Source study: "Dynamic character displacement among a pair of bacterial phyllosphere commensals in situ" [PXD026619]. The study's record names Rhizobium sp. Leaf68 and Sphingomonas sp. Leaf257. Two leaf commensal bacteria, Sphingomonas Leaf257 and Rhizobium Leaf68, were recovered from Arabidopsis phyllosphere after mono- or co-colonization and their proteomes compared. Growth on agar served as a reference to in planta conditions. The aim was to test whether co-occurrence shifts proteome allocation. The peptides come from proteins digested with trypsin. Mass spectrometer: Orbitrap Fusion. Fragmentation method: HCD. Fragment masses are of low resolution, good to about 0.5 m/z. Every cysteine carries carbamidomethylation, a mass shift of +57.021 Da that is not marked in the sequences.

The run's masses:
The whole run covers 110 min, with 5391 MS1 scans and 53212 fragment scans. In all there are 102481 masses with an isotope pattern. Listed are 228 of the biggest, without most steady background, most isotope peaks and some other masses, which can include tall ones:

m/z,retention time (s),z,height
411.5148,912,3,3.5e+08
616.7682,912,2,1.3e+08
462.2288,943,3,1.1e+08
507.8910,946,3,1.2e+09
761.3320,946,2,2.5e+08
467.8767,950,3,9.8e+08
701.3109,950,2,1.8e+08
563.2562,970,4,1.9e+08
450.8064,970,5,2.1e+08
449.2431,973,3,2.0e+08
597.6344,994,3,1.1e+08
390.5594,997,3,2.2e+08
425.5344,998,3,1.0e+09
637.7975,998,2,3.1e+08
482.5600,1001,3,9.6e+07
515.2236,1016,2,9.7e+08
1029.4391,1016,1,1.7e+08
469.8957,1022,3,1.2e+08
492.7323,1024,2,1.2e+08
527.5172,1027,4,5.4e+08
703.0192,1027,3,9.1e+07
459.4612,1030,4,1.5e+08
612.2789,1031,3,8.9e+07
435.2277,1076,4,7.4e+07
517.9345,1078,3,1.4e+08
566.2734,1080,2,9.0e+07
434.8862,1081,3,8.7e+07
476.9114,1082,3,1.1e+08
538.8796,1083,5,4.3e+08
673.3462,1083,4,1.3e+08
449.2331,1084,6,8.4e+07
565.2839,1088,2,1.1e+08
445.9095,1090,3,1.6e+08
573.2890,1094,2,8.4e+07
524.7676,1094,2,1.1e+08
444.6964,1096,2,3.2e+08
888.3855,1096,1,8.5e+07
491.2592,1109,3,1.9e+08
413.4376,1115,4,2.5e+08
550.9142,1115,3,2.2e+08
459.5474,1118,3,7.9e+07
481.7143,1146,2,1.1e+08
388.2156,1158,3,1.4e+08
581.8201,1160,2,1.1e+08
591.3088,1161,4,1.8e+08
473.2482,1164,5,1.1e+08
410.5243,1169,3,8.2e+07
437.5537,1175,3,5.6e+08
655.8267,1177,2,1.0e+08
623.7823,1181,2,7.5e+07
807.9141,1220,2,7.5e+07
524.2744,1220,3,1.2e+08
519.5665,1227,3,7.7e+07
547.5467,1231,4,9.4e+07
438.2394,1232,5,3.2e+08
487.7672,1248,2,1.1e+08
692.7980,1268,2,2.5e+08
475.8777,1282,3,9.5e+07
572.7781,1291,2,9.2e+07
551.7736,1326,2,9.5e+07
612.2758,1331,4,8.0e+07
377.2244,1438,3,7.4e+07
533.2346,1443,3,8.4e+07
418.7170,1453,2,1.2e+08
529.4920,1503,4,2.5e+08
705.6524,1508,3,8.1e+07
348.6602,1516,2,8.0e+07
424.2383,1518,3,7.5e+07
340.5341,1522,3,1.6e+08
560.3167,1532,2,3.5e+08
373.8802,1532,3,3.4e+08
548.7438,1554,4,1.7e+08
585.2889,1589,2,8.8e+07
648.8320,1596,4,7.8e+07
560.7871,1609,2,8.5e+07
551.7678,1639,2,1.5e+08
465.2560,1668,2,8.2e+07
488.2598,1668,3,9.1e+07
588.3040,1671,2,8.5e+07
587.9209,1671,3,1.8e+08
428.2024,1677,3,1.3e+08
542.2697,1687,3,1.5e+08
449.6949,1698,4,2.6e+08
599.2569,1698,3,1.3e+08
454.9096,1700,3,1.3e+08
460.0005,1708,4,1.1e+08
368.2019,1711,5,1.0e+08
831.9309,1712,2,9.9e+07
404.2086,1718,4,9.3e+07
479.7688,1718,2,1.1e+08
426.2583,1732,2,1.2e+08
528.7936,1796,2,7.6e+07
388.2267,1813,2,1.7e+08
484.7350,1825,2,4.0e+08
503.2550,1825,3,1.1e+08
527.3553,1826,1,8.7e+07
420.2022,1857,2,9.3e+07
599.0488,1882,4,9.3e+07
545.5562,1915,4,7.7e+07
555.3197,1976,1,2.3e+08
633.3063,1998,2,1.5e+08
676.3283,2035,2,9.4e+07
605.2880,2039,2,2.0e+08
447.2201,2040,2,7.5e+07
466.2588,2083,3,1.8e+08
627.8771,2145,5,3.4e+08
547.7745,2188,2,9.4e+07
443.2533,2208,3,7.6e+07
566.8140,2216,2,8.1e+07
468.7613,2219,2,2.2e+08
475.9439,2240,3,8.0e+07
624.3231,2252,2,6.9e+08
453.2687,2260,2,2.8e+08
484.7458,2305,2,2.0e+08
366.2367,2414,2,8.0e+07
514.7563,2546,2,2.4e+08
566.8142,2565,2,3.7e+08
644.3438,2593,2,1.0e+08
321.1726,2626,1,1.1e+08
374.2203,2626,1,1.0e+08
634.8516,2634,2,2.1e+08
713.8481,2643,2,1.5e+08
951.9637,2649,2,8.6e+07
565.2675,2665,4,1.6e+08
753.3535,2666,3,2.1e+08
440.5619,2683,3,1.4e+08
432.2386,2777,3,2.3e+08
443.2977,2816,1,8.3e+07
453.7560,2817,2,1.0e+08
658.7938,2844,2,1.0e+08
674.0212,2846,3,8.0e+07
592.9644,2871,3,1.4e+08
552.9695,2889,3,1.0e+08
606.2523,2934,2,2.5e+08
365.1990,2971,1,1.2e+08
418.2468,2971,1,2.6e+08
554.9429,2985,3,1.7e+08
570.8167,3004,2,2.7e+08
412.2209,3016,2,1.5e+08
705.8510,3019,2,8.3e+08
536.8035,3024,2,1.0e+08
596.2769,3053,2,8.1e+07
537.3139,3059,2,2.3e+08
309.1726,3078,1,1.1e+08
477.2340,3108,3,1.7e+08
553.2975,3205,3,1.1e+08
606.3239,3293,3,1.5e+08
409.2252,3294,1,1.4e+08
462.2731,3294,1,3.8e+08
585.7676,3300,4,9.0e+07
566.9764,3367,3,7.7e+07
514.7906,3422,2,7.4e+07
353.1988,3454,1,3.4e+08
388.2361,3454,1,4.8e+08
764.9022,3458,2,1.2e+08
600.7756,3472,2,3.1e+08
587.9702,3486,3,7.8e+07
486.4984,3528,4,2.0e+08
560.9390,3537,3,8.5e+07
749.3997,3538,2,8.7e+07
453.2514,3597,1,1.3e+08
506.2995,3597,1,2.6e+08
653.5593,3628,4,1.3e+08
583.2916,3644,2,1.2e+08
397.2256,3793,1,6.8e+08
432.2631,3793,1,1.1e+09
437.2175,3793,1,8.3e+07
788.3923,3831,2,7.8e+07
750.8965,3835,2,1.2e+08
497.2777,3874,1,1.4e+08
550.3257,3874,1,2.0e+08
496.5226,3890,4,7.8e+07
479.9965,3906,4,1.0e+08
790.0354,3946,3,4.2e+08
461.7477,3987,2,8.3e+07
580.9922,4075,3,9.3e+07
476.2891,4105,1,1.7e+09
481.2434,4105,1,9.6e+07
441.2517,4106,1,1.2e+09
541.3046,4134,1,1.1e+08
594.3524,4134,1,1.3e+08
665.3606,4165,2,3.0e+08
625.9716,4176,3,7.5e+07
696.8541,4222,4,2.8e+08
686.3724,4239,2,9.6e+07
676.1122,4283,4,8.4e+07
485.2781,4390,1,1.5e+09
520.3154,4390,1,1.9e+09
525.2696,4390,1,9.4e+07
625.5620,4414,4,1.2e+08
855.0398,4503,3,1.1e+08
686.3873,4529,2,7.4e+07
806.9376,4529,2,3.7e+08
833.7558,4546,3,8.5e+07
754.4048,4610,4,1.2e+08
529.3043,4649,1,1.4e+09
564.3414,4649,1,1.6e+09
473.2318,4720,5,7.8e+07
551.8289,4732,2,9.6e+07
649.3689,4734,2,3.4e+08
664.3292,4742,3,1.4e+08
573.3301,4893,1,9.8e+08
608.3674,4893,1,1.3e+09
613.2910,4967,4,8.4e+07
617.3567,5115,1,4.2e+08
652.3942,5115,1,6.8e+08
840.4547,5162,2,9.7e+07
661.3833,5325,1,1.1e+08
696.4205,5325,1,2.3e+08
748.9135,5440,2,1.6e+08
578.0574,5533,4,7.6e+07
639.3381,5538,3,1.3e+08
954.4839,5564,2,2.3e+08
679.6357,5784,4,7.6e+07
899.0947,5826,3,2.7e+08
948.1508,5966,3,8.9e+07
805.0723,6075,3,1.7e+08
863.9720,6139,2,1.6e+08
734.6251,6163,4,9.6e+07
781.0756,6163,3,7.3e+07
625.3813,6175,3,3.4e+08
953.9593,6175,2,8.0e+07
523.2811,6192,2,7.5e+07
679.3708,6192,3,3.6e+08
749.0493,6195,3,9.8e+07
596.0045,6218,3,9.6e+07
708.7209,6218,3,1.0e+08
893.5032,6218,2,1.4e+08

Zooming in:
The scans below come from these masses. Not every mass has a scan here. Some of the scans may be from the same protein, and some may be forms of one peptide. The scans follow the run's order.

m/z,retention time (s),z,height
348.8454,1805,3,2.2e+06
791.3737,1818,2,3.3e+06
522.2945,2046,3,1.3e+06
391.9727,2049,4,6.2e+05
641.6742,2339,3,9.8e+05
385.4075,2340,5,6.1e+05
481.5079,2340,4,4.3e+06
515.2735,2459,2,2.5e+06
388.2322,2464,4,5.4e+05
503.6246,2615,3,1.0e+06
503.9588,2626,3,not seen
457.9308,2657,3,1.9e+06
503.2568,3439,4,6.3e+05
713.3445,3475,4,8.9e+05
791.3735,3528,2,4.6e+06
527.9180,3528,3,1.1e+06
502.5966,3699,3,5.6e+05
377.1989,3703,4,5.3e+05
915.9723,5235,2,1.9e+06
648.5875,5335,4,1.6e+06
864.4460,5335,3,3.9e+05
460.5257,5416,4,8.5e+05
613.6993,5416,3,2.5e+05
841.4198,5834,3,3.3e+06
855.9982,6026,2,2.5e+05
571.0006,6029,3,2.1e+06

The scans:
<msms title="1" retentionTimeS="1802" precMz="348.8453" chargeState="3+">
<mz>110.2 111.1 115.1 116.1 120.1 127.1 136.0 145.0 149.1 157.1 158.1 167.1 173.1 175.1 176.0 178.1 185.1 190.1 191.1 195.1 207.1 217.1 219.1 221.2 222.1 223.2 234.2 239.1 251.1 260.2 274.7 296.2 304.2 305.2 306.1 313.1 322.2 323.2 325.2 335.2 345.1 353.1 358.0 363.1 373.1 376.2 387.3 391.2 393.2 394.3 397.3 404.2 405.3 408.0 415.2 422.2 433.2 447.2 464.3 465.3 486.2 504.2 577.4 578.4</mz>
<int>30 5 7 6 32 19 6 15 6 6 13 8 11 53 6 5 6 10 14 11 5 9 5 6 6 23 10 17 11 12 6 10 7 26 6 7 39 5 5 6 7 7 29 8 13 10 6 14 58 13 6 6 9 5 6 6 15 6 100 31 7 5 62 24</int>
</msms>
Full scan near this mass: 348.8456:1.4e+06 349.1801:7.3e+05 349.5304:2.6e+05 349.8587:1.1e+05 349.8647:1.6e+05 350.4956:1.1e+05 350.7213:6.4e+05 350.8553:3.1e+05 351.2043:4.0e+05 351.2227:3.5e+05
Peptide matches:
1. DGGTHIAAFR - 70%
2. DGGTHLAAFR - 25%
Labelled peaks for the first candidate: 464.3 [y(4)] | 577.4 [y(5)] | 393.2 [y(3)] | 175.1 [y(1)] | 322.2 [y(2)] | 120.1 [imm. F] | 110.2 [imm. H] | 358.0 [y(6)^2] | 305.2 [y(2)-17] | 578.4 [y(5) iso1] | 239.1 [y(6)^3] | 145.0 [a(2)] | 158.1 [y(1)-17] | 394.3 [y(3) iso1] | 173.1 [b(2)] | 304.2 [y(2)-18] | 447.2 [y(4)-17]

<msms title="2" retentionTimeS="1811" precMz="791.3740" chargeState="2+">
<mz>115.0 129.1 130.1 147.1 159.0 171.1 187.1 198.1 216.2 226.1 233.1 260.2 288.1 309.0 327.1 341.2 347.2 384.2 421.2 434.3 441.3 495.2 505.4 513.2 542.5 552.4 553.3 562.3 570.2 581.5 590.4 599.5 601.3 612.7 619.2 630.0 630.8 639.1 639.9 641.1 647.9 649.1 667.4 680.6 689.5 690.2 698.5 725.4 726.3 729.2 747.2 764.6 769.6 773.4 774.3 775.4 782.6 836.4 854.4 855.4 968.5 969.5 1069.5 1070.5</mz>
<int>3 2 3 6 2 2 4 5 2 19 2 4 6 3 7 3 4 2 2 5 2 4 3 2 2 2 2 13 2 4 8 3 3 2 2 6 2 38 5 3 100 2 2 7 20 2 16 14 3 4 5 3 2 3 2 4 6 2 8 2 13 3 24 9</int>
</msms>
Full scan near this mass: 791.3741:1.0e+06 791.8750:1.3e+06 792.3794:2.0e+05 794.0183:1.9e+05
Peptide matches:
1. ADTPQTNEYGASSIK - 99%
Labelled peaks: 647.9 [y(12)^2] | 639.1 [y(12)-18^2] | 1069.5 [y(10)] | 689.5 [y(13)-18^2] | 698.5 [y(13)^2] | 725.4 [y(7)] | 968.5 [y(9)] | 562.3 [y(6)] | 1070.5 [y(10) iso1] | 854.4 [y(8)] | 147.1 [y(1)] | 288.1 [b(3)] | 434.3 [y(4)] | 347.2 [y(3)] | 495.2 [b(5)-18] | 187.1 [b(2)] | 969.5 [y(9) iso1] | 505.4 [y(5)] | 130.1 [y(1)-17] | 726.3 [y(7) iso1] | 129.1 [y(1)-18] | 855.4 [y(8) iso1] | 836.4 [y(8)-18] | 159.0 [a(2)] | 513.2 [b(5)]

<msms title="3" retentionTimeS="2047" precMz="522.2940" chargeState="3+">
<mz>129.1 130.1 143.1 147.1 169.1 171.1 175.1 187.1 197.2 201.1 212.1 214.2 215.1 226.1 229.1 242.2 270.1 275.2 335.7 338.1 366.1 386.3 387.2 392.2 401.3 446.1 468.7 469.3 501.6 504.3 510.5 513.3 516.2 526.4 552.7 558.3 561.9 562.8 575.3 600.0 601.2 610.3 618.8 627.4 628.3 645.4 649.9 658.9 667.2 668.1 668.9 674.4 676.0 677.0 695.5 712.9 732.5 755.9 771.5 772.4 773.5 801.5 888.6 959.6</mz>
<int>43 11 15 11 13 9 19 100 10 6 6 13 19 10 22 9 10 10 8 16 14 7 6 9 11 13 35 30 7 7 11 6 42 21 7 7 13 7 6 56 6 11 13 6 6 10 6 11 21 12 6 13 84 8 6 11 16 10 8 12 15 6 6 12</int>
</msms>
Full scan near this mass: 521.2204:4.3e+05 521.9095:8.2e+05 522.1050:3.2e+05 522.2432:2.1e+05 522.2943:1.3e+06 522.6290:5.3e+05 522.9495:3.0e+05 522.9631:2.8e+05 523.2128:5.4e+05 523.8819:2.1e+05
Peptide matches:
1. TLNNYADKSGLLKK - 99%
Labelled peaks: 187.1 [a(2)] | 676.0 [y(12)^2] | 129.1 [y(1)-18] | 516.2 [parent-18^3] | 215.1 [b(2)] | 732.5 [y(13)^2] | 773.5 [y(7)] | 561.9 [y(10)^2] | 618.8 [y(11)^2] | 959.6 [y(9)] | 147.1 [y(1)] | 197.2 [b(2)-18] | 645.4 [y(6)] | 275.2 [y(2)] | 501.6 [y(4)] | 558.3 [y(5)] | 504.3 [b(9)^2] | 888.6 [y(8)] | 627.4 [y(6)-18]

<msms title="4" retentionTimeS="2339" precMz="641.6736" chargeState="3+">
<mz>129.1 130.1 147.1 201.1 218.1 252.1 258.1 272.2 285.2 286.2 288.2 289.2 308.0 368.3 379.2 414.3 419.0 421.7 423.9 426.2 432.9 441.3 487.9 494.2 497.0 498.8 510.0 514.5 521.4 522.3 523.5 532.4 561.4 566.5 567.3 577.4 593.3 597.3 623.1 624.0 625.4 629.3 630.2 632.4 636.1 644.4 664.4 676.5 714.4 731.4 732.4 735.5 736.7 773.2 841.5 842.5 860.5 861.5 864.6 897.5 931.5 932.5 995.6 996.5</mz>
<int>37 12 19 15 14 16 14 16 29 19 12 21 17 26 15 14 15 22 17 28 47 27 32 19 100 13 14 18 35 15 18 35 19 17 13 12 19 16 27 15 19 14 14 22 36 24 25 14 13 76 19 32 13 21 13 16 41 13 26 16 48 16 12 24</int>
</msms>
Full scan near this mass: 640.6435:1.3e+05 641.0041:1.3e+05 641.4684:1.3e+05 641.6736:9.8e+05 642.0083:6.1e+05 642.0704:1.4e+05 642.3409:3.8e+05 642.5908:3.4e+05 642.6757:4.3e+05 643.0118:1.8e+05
Peptide matches:
1. KLHTLAAEQAESFAHAAK - 99%
Labelled peaks: 497.0 [b(9)^2] | 731.4 [y(7)] | 931.5 [y(9)] | 432.9 [b(8)^2] | 860.5 [y(8)] | 129.1 [y(1)-18] | 636.1 [parent-18^3] | 521.4 [y(10)-18^2] | 532.4 [b(10)^2] | 487.9 [b(9)-18^2] | 735.5 [b(7)] | 426.2 [y(4)] | 368.3 [b(7)^2] | 864.6 [b(8)] | 664.4 [b(6)] | 644.4 [y(6)] | 289.2 [y(3)] | 773.2 [y(15)^2] | 593.3 [b(5) or b(17)^3] | 732.4 [y(7) iso1] | 147.1 [y(1)] | 523.5 [b(10)-18^2] | 272.2 [y(3)-17] | 932.5 [y(9) iso1] | 597.3 [b(11)^2] | 379.2 [b(3)] | 218.1 [y(2)] | 841.5 [y(16)^2] | 861.5 [y(8) iso1] | 736.7 [b(7) iso1]

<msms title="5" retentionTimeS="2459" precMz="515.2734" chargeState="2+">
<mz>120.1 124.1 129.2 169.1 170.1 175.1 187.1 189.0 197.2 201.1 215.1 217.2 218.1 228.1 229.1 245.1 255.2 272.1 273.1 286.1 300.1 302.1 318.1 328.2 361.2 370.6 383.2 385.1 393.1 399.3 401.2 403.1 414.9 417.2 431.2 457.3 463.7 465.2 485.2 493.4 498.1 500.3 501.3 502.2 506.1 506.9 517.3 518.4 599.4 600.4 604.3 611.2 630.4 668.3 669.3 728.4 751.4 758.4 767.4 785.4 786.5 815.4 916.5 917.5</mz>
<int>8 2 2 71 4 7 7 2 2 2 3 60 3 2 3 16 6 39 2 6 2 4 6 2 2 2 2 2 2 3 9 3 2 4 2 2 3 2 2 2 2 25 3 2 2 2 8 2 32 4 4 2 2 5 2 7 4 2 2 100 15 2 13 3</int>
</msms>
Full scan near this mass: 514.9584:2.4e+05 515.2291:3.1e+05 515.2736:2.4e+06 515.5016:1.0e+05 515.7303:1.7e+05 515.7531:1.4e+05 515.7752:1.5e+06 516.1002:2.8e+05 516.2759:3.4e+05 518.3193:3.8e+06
Peptide matches:
1. LMGEVVEPR - 99%
Labelled peaks: 785.4 [y(7)] | 217.2 [a(2)] | 272.1 [y(2)] | 599.4 [y(5)] | 500.3 [y(4)] | 245.1 [b(2)] | 786.5 [y(7) iso1] | 916.5 [y(8)] | 401.2 [y(3)] | 175.1 [y(1)] | 728.4 [y(6)] | 255.2 [y(2)-17] | 600.4 [y(5) iso1] | 302.1 [b(3)] | 501.3 [y(4) iso1] | 917.5 [y(8) iso1] | 431.2 [b(4)] | 767.4 [y(7)-18] | 300.1 [y(5)^2]

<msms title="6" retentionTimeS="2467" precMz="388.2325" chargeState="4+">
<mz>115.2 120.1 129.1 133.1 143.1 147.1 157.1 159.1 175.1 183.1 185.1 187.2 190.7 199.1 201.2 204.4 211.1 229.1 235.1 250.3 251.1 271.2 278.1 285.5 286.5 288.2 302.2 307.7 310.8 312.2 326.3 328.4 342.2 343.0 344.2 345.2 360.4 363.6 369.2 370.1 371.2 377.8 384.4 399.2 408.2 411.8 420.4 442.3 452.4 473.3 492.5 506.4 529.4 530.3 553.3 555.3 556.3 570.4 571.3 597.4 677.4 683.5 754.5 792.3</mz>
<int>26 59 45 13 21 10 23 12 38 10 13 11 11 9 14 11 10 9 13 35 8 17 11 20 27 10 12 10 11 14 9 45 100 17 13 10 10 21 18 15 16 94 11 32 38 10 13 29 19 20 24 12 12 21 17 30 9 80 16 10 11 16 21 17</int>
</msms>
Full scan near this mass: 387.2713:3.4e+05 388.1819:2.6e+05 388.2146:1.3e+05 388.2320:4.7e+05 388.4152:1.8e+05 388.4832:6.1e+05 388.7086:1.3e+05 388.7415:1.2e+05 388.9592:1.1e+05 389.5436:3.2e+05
Peptide matches:
1. NRHFQAILPLRGK - 99%
Labelled peaks: 377.8 [b(6)^2] | 570.4 [y(5)] | 120.1 [imm. F] | 129.1 [y(1)-18] | 408.2 [b(3)] | 399.2 [y(7)^2] | 555.3 [b(4)] | 754.5 [b(6)] | 473.3 [y(4)] | 553.3 [y(5)-17] | 271.2 [b(2)] | 571.3 [y(5) iso1] | 683.5 [y(6)] | 187.2 [y(2)-17] | 147.1 [y(1)] | 556.3 [b(4) iso1]

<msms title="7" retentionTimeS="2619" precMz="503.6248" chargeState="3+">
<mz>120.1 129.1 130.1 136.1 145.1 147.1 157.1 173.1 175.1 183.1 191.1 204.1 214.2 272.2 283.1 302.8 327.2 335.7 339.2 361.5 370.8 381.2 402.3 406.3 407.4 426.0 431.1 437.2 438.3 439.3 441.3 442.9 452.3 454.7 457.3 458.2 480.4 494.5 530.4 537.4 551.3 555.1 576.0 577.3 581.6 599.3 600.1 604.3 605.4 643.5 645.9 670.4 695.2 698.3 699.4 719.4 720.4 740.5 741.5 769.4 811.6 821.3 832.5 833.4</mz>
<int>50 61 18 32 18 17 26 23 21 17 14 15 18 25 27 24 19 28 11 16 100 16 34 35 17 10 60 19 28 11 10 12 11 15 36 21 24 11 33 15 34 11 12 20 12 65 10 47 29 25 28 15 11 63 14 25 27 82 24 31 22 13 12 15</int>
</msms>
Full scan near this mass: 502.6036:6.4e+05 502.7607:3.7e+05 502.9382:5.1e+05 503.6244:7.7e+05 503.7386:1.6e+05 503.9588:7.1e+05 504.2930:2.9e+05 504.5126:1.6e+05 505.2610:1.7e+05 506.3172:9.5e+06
Peptide matches:
1. FAHGDAVAPLKVVGK - 99%
Labelled peaks: 370.8 [y(7)^2] | 740.5 [y(7)] | 599.3 [b(6)] | 698.3 [b(7)] | 129.1 [y(1)-18] | 431.1 [y(13)^3] | 120.1 [imm. F] | 604.3 [b(12)^2] | 406.3 [y(8)^2] | 402.3 [y(4)] | 530.4 [y(5)] | 769.4 [b(8)] | 645.9 [y(13)^2] | 643.5 [y(6)] | 741.5 [y(7) iso1] | 811.6 [y(8)] | 577.3 [y(12)^2] | 147.1 [y(1)] | 204.1 [y(2)] | 699.4 [b(7) iso1] | 191.1 [a(2)] | 600.1 [b(6) iso1]

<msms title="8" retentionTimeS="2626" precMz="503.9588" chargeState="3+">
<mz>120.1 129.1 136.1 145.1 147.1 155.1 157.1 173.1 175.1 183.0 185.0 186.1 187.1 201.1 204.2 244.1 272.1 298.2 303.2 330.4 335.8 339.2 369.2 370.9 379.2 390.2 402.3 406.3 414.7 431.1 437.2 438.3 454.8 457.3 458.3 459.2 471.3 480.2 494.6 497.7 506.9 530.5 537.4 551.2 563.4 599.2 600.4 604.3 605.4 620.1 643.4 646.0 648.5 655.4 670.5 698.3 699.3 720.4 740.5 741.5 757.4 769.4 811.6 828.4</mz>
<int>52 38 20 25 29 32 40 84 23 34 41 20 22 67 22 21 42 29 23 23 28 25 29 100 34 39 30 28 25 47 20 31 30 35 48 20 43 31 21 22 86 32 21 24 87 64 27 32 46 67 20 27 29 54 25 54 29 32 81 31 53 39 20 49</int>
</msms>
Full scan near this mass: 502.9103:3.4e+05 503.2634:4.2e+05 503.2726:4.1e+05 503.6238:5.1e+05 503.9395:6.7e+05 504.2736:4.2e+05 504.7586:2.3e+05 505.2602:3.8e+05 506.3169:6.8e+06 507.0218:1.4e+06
Peptide matches:
1. FAHGDAVAPLKVVGK selected as M+1 - 99%
Labelled peaks: 370.9 [y(7)^2] | 740.5 [y(7)] | 599.2 [b(6)] | 698.3 [b(7)] | 120.1 [imm. F] | 431.1 [y(13)^3] | 769.4 [b(8)] | 129.1 [y(1)-18] | 530.5 [y(5)] | 604.3 [b(12)^2] | 741.5 [y(7) iso1] | 402.3 [y(4)] | 699.3 [b(7) iso1] | 147.1 [y(1)] | 406.3 [y(8)^2] | 646.0 [y(13)^2] | 600.4 [b(6) iso1] | 303.2 [y(3)] | 187.1 [y(2)-17] | 497.7 [parent-18^3] | 204.2 [y(2)] | 643.4 [y(6)] | 811.6 [y(8)]

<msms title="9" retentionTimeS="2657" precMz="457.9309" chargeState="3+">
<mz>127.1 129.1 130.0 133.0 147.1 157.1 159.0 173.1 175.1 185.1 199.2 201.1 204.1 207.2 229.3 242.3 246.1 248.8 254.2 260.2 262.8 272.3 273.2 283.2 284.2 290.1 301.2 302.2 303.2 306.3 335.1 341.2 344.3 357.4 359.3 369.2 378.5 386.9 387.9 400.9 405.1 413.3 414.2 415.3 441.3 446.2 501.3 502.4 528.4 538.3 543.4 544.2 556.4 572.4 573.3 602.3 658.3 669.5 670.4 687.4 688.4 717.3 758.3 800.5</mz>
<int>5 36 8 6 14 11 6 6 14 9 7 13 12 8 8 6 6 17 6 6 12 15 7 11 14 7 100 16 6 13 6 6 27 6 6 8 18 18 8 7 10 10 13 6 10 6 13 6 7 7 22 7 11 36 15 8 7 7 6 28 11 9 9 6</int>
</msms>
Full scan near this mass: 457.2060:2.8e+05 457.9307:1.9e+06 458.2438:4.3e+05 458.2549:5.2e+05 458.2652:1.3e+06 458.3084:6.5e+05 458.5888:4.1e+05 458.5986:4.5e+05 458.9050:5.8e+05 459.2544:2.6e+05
Peptide matches:
1. RKGVMDIASLPGK - 99%
Labelled peaks: 301.2 [y(3)] | 572.4 [y(6) or b(5)] | 129.1 [a(1) or y(1)-18] | 687.4 [b(6)] | 344.3 [b(6)^2] | 284.2 [y(3)-17] | 147.1 [y(1)] | 501.3 [y(5)] | 414.2 [y(4)] | 204.1 [y(2)] | 283.2 [y(3)-18] | 688.4 [b(6) iso1] | 441.3 [b(4)] | 413.3 [a(4)]

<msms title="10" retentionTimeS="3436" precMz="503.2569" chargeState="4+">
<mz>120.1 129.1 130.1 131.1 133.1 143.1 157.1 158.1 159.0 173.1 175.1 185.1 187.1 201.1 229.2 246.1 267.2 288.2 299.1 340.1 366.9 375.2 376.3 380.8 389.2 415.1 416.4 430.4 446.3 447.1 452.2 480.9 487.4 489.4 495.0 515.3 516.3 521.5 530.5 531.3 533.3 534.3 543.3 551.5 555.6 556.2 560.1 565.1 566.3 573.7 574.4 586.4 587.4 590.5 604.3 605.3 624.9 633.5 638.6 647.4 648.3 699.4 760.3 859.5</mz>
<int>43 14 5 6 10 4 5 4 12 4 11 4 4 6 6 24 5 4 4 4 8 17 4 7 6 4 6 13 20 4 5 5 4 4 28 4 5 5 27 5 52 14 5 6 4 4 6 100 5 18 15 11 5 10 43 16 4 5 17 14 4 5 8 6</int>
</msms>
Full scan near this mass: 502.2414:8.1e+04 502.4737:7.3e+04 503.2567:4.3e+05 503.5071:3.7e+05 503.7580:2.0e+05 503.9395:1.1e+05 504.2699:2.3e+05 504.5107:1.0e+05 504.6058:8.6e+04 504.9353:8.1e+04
Peptide matches:
1. GVTDHHIVEASFIASAEAR - 99%
Labelled peaks: 565.1 [b(11)-18^2] | 533.3 [y(5)] | 120.1 [imm. F] | 604.3 [y(6)] | 495.0 [b(9)^2] | 530.5 [b(10)^2] | 246.1 [y(2)] | 446.3 [y(4)] | 573.7 [b(11)^2] | 375.2 [y(3)] | 605.3 [y(6) iso1] | 534.3 [y(5) iso1] | 647.4 [b(12)^2 or b(6)] | 129.1 [a(2)] | 430.4 [b(8)^2] | 586.4 [y(6)-18] | 175.1 [y(1)] | 760.3 [b(7)] | 859.5 [b(8)] | 229.2 [y(2)-17] | 516.3 [y(5)-17] | 699.4 [y(7)-18] | 447.1 [y(4) iso1] | 376.3 [y(3) iso1]

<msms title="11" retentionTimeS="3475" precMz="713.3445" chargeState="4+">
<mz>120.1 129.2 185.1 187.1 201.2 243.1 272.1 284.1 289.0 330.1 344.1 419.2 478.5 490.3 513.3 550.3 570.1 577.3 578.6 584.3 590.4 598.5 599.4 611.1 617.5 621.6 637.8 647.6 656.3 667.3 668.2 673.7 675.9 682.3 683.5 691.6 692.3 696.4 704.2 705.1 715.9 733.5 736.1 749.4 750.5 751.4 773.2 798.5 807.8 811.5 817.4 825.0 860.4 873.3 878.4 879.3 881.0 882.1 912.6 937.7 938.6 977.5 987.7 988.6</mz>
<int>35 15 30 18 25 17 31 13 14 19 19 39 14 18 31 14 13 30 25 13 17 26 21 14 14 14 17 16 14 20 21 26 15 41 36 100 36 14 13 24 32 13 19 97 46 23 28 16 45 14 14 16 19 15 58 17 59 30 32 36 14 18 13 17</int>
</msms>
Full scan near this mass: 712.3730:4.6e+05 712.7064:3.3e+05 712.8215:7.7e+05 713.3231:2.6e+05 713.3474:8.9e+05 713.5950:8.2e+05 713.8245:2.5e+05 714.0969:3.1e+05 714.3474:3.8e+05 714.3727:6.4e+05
Peptide matches:
1. LADCQERDPAKSELFLVEGDSAGGSAK - 99%
Labelled peaks: 749.4 [y(9)] | 881.0 [b(15)^2] | 878.4 [y(10)] | 750.5 [y(9) iso1] | 807.8 [b(14)^2] | 419.2 [y(5)] | 937.7 [b(16)^2] | 692.3 [y(8)] | 120.1 [imm. F] | 272.1 [a(3)] | 577.3 [y(7)] | 185.1 [b(2)] | 860.4 [y(10)-18] | 977.5 [y(11)] | 490.3 [y(6)] | 988.6 [b(8)] | 879.3 [y(10) iso1] | 675.9 [y(14)^2]

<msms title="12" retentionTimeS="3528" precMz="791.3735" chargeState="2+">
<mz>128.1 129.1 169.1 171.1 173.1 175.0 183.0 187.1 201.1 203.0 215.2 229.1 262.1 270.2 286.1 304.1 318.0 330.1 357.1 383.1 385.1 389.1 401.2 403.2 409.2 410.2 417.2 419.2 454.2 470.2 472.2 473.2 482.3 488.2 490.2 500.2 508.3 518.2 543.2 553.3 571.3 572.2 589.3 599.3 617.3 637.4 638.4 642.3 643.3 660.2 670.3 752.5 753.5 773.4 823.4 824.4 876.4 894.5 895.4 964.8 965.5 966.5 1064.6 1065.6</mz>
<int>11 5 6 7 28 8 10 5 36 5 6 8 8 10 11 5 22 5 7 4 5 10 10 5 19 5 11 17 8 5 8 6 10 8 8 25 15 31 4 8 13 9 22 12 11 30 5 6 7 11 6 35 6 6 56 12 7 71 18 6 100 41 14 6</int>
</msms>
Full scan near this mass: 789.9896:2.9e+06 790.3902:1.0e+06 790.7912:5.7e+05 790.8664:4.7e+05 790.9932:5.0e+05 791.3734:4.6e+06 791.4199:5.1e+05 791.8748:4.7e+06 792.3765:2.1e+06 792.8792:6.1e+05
Peptide matches:
1. VTSDDVAAADEVFSR - 99%
Labelled peaks: 965.5 [y(9)] | 894.5 [y(8)] | 823.4 [y(7)] | 966.5 [y(9) iso1] | 201.1 [b(2)] | 752.5 [y(6)] | 518.2 [b(5)] | 637.4 [y(5)] | 173.1 [a(2)] | 500.2 [b(5)-18] | 589.3 [a(6)] | 409.2 [y(3)] | 895.4 [y(8) iso1] | 508.3 [y(4)] | 1064.6 [y(10)] | 599.3 [b(6)-18] | 824.4 [y(7) iso1] | 617.3 [b(6)] | 270.2 [b(3)-18] | 183.0 [b(2)-18] | 175.0 [y(1)] | 262.1 [y(2)] | 876.4 [y(8)-18] | 1065.6 [y(10) iso1] | 670.3 [b(7)-18] | 753.5 [y(6) iso1] | 385.1 [b(4)-18] | 403.2 [b(4)] | 410.2 [y(3) iso1] | 638.4 [y(5) iso1]

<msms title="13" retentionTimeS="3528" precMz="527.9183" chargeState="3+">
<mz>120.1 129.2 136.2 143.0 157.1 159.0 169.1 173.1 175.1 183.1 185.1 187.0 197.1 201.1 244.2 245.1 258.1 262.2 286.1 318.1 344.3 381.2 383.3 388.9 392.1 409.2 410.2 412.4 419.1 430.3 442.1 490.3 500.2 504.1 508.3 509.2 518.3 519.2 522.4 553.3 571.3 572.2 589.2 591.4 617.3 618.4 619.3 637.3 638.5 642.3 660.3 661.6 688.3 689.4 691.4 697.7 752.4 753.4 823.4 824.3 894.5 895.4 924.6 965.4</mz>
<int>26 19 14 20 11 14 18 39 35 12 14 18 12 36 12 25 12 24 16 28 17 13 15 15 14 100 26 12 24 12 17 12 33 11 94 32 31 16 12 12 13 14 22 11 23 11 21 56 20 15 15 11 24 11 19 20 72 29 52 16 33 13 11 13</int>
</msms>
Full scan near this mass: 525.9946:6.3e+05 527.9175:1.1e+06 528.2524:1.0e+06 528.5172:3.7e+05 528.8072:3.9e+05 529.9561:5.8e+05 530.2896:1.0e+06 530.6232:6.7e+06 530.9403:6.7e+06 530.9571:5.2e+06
Same neutral mass as scan 12, in a different charge state and at about the same time. The peaks in common include scan 12's y(2), y(3), y(4), y(5), y(6), y(7), y(8) and y(9).
Peptide matches:
1. VTSDDVAAADEVFSR - 99%
Labelled peaks: 409.2 [y(3)] | 508.3 [y(4)] | 752.4 [y(6)] | 637.3 [y(5)] | 823.4 [y(7)] | 173.1 [a(2)] | 201.1 [b(2)] | 175.1 [y(1)] | 894.5 [y(8)] | 500.2 [b(5)-18] | 509.2 [y(4) iso1] | 518.3 [b(5)] | 753.4 [y(6) iso1] | 410.2 [y(3) iso1] | 120.1 [imm. F] | 245.1 [y(2)-17] | 688.3 [b(7)] | 262.2 [y(2)] | 617.3 [b(6)] | 589.2 [a(6)] | 619.3 [y(5)-18] | 638.5 [y(5) iso1] | 691.4 [y(13)^2] | 824.3 [y(7) iso1] | 392.1 [y(3)-17] | 965.4 [y(9)] | 895.4 [y(8) iso1] | 183.1 [b(2)-18] | 244.2 [y(2)-18] | 412.4 [y(7)^2] | 618.4 [b(6) iso1] | 689.4 [b(7) iso1]

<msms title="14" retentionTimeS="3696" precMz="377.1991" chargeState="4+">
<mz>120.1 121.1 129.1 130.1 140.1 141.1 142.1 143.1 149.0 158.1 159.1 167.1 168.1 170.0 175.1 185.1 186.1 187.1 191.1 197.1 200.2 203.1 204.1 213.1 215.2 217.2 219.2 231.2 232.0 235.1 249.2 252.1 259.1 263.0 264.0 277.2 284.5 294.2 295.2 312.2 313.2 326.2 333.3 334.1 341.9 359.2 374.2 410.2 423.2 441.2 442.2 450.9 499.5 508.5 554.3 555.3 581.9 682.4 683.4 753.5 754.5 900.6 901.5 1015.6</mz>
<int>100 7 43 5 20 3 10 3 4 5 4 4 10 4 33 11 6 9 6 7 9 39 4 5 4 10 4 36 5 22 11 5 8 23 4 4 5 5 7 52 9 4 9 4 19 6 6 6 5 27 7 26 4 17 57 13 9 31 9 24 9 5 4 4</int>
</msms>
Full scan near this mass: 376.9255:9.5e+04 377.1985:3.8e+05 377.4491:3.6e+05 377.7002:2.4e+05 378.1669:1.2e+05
Peptide matches:
1. ITEFDFAKLEHR - 99%
Labelled peaks: 120.1 [imm. F] | 554.3 [y(4)] | 312.2 [y(2)] | 175.1 [y(1)] | 682.4 [y(5)] | 441.2 [y(3)] | 450.9 [y(7)^2] | 753.5 [y(6)] | 341.9 [y(5)^2] | 508.5 [y(8)^2] | 555.3 [y(4) iso1] | 683.4 [y(5) iso1] | 187.1 [a(2)] | 754.5 [y(6) iso1] | 581.9 [y(9)^2] | 197.1 [b(2)-18] | 442.2 [y(3) iso1] | 158.1 [y(1)-17] | 294.2 [y(2)-18] | 423.2 [y(3)-18] | 900.6 [y(7)] | 215.2 [b(2)] | 326.2 [b(3)-18] | 1015.6 [y(8)]

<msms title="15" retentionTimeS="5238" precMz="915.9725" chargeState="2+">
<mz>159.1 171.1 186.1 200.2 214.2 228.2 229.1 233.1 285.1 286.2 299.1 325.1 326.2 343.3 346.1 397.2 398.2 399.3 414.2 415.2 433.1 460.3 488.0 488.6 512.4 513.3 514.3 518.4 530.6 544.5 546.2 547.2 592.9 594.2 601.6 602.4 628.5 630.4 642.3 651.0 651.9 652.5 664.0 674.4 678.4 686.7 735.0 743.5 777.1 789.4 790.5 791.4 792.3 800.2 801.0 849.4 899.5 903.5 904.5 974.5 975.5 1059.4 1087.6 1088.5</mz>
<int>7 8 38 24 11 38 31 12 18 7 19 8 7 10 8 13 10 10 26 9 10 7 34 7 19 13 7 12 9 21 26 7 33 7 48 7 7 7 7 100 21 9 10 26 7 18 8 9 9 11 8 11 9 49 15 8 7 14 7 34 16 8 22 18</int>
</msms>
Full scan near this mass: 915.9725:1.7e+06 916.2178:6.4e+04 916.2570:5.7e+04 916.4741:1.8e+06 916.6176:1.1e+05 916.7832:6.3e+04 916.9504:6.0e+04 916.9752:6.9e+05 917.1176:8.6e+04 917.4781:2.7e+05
Peptide matches:
1. REFIQDNALNVANLDV - 99%
Labelled peaks: 651.0 [b(11)^2] | 800.2 [b(14)^2] | 601.6 [b(10)^2] | 488.0 [b(8)^2] | 974.5 [b(8)] | 674.4 [b(5)] | 546.2 [b(4)] | 1087.6 [b(9)] | 544.5 [b(9)^2] | 1088.5 [b(9) iso1] | 975.5 [b(8) iso1] | 903.5 [b(7)] | 518.4 [a(4)] | 233.1 [y(2)] | 789.4 [b(6)] | 433.1 [b(3)] | 743.5 [b(13)^2] | 346.1 [y(3)] | 630.4 [y(6)] | 286.2 [b(2)] | 460.3 [y(4)] | 904.5 [b(7) iso1] | 547.2 [b(4) iso1]

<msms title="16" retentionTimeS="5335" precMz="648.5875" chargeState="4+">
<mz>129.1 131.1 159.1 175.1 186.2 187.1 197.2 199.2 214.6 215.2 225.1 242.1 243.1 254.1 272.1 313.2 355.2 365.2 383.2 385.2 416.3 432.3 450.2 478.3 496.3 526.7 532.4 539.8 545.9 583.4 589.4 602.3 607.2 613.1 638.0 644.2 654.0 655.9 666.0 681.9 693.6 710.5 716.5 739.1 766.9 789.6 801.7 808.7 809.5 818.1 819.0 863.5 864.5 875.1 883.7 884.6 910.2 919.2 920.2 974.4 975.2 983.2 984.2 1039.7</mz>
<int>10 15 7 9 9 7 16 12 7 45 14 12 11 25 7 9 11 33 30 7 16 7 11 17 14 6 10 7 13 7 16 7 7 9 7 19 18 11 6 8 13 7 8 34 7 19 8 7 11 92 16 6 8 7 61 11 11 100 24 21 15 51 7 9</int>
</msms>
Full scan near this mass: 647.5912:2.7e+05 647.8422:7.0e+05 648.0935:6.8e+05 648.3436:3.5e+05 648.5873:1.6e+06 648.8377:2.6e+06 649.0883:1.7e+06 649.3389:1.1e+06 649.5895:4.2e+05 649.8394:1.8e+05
Peptide matches:
1. EIGTLIQAMGTGIGRDDFNADKLR - 99%
Labelled peaks: 919.2 [y(17)^2] | 818.1 [y(15)^2] | 883.7 [y(16)^2] | 983.2 [y(18)^2] | 215.2 [a(2)] | 739.1 [y(13)^2] | 383.2 [b(4)-18] | 789.6 [y(14)^2] | 644.2 [parent-18^4] | 654.0 [y(11)^2] | 589.4 [y(16)^3] | 416.3 [y(3)] | 225.1 [b(2)-18] | 496.3 [b(5)-18] | 545.9 [y(15)^3] | 693.6 [y(19)^3] | 655.9 [y(18)^3] | 1039.7 [y(19)^2] | 613.1 [y(17)^3] | 175.1 [y(1)] | 716.5 [y(6)] | 272.1 [a(3)] | 710.5 [y(12)^2] | 432.3 [y(7)^2] | 602.3 [y(5)] | 526.7 [y(14)^3] | 863.5 [y(7)]

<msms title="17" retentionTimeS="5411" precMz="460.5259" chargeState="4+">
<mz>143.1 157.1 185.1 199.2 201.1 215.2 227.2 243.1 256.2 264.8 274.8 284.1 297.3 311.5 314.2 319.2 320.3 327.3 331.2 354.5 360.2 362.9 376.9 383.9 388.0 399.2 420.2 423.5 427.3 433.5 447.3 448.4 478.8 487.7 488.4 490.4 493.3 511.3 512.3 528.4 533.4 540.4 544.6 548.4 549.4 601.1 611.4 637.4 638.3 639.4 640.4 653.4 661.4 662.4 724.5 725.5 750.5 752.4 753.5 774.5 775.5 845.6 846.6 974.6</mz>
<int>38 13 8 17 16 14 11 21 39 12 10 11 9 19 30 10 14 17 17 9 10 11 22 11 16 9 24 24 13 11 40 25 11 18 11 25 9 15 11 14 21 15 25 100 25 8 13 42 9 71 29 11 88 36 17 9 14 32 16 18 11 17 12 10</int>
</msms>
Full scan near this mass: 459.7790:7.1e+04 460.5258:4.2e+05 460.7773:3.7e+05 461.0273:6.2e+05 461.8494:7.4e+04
Peptide matches:
1. VARPSQLLEAILTSGRK - 99%
Labelled peaks: 548.4 [y(5)] | 661.4 [y(6)] | 639.4 [b(6)] | 637.4 [b(12)-18^2] | 447.3 [y(4)] | 256.2 [b(5)^2] | 143.1 [a(2)] | 662.4 [y(6) iso1] | 752.4 [b(7)] | 640.4 [b(6) iso1] | 544.6 [y(10)^2] | 549.4 [y(5) iso1] | 423.5 [y(8)^2] | 376.9 [b(7)^2] | 533.4 [b(10)^2] | 774.5 [y(7)] | 487.7 [y(9)^2] | 327.3 [b(3)] | 724.5 [a(7)] | 331.2 [y(6)^2] | 845.6 [y(8)] | 388.0 [y(7)^2] | 753.5 [b(7) iso1] | 511.3 [b(5)] | 320.3 [b(6)^2] | 611.4 [a(6)] | 433.5 [b(8)^2] | 775.5 [y(7) iso1] | 274.8 [y(5)^2] | 974.6 [y(9)] | 360.2 [y(3)] | 493.3 [b(5)-18] | 601.1 [y(11)^2]

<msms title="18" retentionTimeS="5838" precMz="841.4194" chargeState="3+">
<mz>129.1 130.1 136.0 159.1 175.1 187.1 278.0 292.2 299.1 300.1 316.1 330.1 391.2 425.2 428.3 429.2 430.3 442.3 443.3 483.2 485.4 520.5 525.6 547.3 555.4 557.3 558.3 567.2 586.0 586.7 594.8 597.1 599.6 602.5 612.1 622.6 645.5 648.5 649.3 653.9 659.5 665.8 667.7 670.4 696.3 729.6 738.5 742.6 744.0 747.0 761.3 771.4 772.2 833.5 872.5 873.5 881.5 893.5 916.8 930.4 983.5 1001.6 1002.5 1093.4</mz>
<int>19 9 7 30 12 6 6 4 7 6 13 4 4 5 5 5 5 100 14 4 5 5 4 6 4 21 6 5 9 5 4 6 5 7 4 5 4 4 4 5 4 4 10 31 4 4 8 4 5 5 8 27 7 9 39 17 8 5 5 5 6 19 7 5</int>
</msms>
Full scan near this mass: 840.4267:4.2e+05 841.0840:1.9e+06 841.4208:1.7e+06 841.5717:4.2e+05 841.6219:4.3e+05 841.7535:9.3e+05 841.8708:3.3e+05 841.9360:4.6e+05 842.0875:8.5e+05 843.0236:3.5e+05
Peptide matches:
1. YKGLGEMNAEQLWETTLDPAVR selected as M+1 - 99%
Labelled peaks: 442.3 [y(4)] | 872.5 [y(8)] | 670.4 [y(6)] | 159.1 [imm. W] | 771.4 [y(7)] | 557.3 [y(5)] | 1001.6 [y(9)] | 873.5 [y(8) iso1] | 443.3 [y(4) iso1] | 175.1 [y(1)] | 667.7 [b(12)^2] | 1002.5 [y(9) iso1] | 547.3 [b(10)^2] | 558.3 [y(5) iso1] | 893.5 [b(8)] | 648.5 [b(6)] | 292.2 [b(2)]

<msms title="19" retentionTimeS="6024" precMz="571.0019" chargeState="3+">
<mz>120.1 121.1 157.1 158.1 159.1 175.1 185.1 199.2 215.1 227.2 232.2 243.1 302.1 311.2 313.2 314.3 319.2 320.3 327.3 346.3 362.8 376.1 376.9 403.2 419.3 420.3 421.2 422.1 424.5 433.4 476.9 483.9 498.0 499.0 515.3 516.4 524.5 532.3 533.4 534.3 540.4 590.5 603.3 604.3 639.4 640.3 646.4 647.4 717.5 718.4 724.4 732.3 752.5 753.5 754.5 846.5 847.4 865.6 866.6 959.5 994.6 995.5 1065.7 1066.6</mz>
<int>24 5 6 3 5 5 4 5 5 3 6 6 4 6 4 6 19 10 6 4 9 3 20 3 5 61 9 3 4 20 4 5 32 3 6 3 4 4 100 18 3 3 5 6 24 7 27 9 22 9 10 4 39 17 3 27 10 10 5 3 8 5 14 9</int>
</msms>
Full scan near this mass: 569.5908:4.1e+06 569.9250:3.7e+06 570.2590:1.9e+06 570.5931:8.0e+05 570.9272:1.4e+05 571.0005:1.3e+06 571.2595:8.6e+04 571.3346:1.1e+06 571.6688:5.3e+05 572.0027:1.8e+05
Against scan 17, the neutral mass is about 128.09 Da lighter. Shared peaks include that scan's b(3), b(6), b(7), b(7)^2 and b(8)^2. Shifted by that mass: scan 17's y(3) to 232.2 (y(2) here), y(4) to 319.2 (y(3) here), y(5) to 420.3 (y(4) here), y(6) to 533.4 (y(5) here), y(7) to 646.4 (y(6) here).
Peptide matches:
1. VARPSQLLEAILTSGR - 99%
Labelled peaks: 533.4 [y(5)] | 420.3 [y(4)] | 752.5 [b(7)] | 498.0 [b(9)^2] | 846.5 [y(8)] | 646.4 [y(6)] | 639.4 [b(6)] | 717.5 [y(7)] | 376.9 [b(7)^2] | 433.4 [b(8)^2] | 319.2 [y(3)] | 534.3 [y(5) iso1] | 753.5 [b(7) iso1] | 1065.7 [b(10)] | 865.6 [b(8)] | 724.4 [a(7)] | 847.4 [y(8) iso1] | 421.2 [y(4) iso1] | 1066.6 [b(10) iso1] | 718.4 [y(7) iso1] | 647.4 [y(6) iso1] | 994.6 [b(9)] | 640.3 [b(6) iso1] | 327.3 [b(3)] | 232.2 [y(2)] | 515.3 [y(5)-18] | 175.1 [y(1)] | 995.5 [b(9) iso1] | 215.1 [y(2)-17] | 866.6 [b(8) iso1] | 403.2 [y(4)-17] | 959.5 [y(9)]

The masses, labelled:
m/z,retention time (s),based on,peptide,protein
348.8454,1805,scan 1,DGGTHIAAFR (I or L uncertain),gyrB
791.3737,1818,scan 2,ADTPQTNEYGASSIK,gyrB
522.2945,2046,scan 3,TLNNYADKSGLLKK,gyrB
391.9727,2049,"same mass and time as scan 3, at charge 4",TLNNYADKSGLLKK,gyrB
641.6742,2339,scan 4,KLHTLAAEQAESFAHAAK,gyrB
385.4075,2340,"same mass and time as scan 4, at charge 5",KLHTLAAEQAESFAHAAK,gyrB
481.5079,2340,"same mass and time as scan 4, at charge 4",KLHTLAAEQAESFAHAAK,gyrB
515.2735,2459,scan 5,LMGEVVEPR,gyrB
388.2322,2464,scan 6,NRHFQAILPLRGK,gyrB
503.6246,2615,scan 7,FAHGDAVAPLKVVGK,gyrB
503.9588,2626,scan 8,FAHGDAVAPLKVVGK selected as M+1,gyrB
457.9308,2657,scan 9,RKGVMDIASLPGK,gyrB
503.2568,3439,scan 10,GVTDHHIVEASFIASAEAR,gyrB
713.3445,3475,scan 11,LADCQERDPAKSELFLVEGDSAGGSAK,gyrB
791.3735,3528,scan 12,VTSDDVAAADEVFSR,gyrB
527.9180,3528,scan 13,VTSDDVAAADEVFSR,gyrB
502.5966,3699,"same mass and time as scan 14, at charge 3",ITEFDFAKLEHR,gyrB
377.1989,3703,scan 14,ITEFDFAKLEHR,gyrB
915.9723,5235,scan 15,REFIQDNALNVANLDV,gyrB
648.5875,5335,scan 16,EIGTLIQAMGTGIGRDDFNADKLR,gyrB
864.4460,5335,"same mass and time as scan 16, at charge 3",EIGTLIQAMGTGIGRDDFNADKLR,gyrB
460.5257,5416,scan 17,VARPSQLLEAILTSGRK,gyrB
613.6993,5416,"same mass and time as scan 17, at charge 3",VARPSQLLEAILTSGRK,gyrB
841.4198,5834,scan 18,YKGLGEMNAEQLWETTLDPAVR selected as M+1,gyrB
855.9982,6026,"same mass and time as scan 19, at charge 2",VARPSQLLEAILTSGR,gyrB
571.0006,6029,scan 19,VARPSQLLEAILTSGR,gyrB

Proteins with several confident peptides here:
- Scans 1, 2, 3, 4, 5, 6, 7, 8, 9, 10, 11, 12, 13, 14, 15, 16, 17, 18 and 19: 17 peptides of DNA gyrase subunit B (gyrB, A0A147I3A0, Sphingomonas sanguinis). These scans cover residues 2-16, 154-168, 189-200, 289-298, 304-317, 406-445, 449-461, 478-501, 672-708, 742-758, 765-786 and 791-830 of its 830 residues.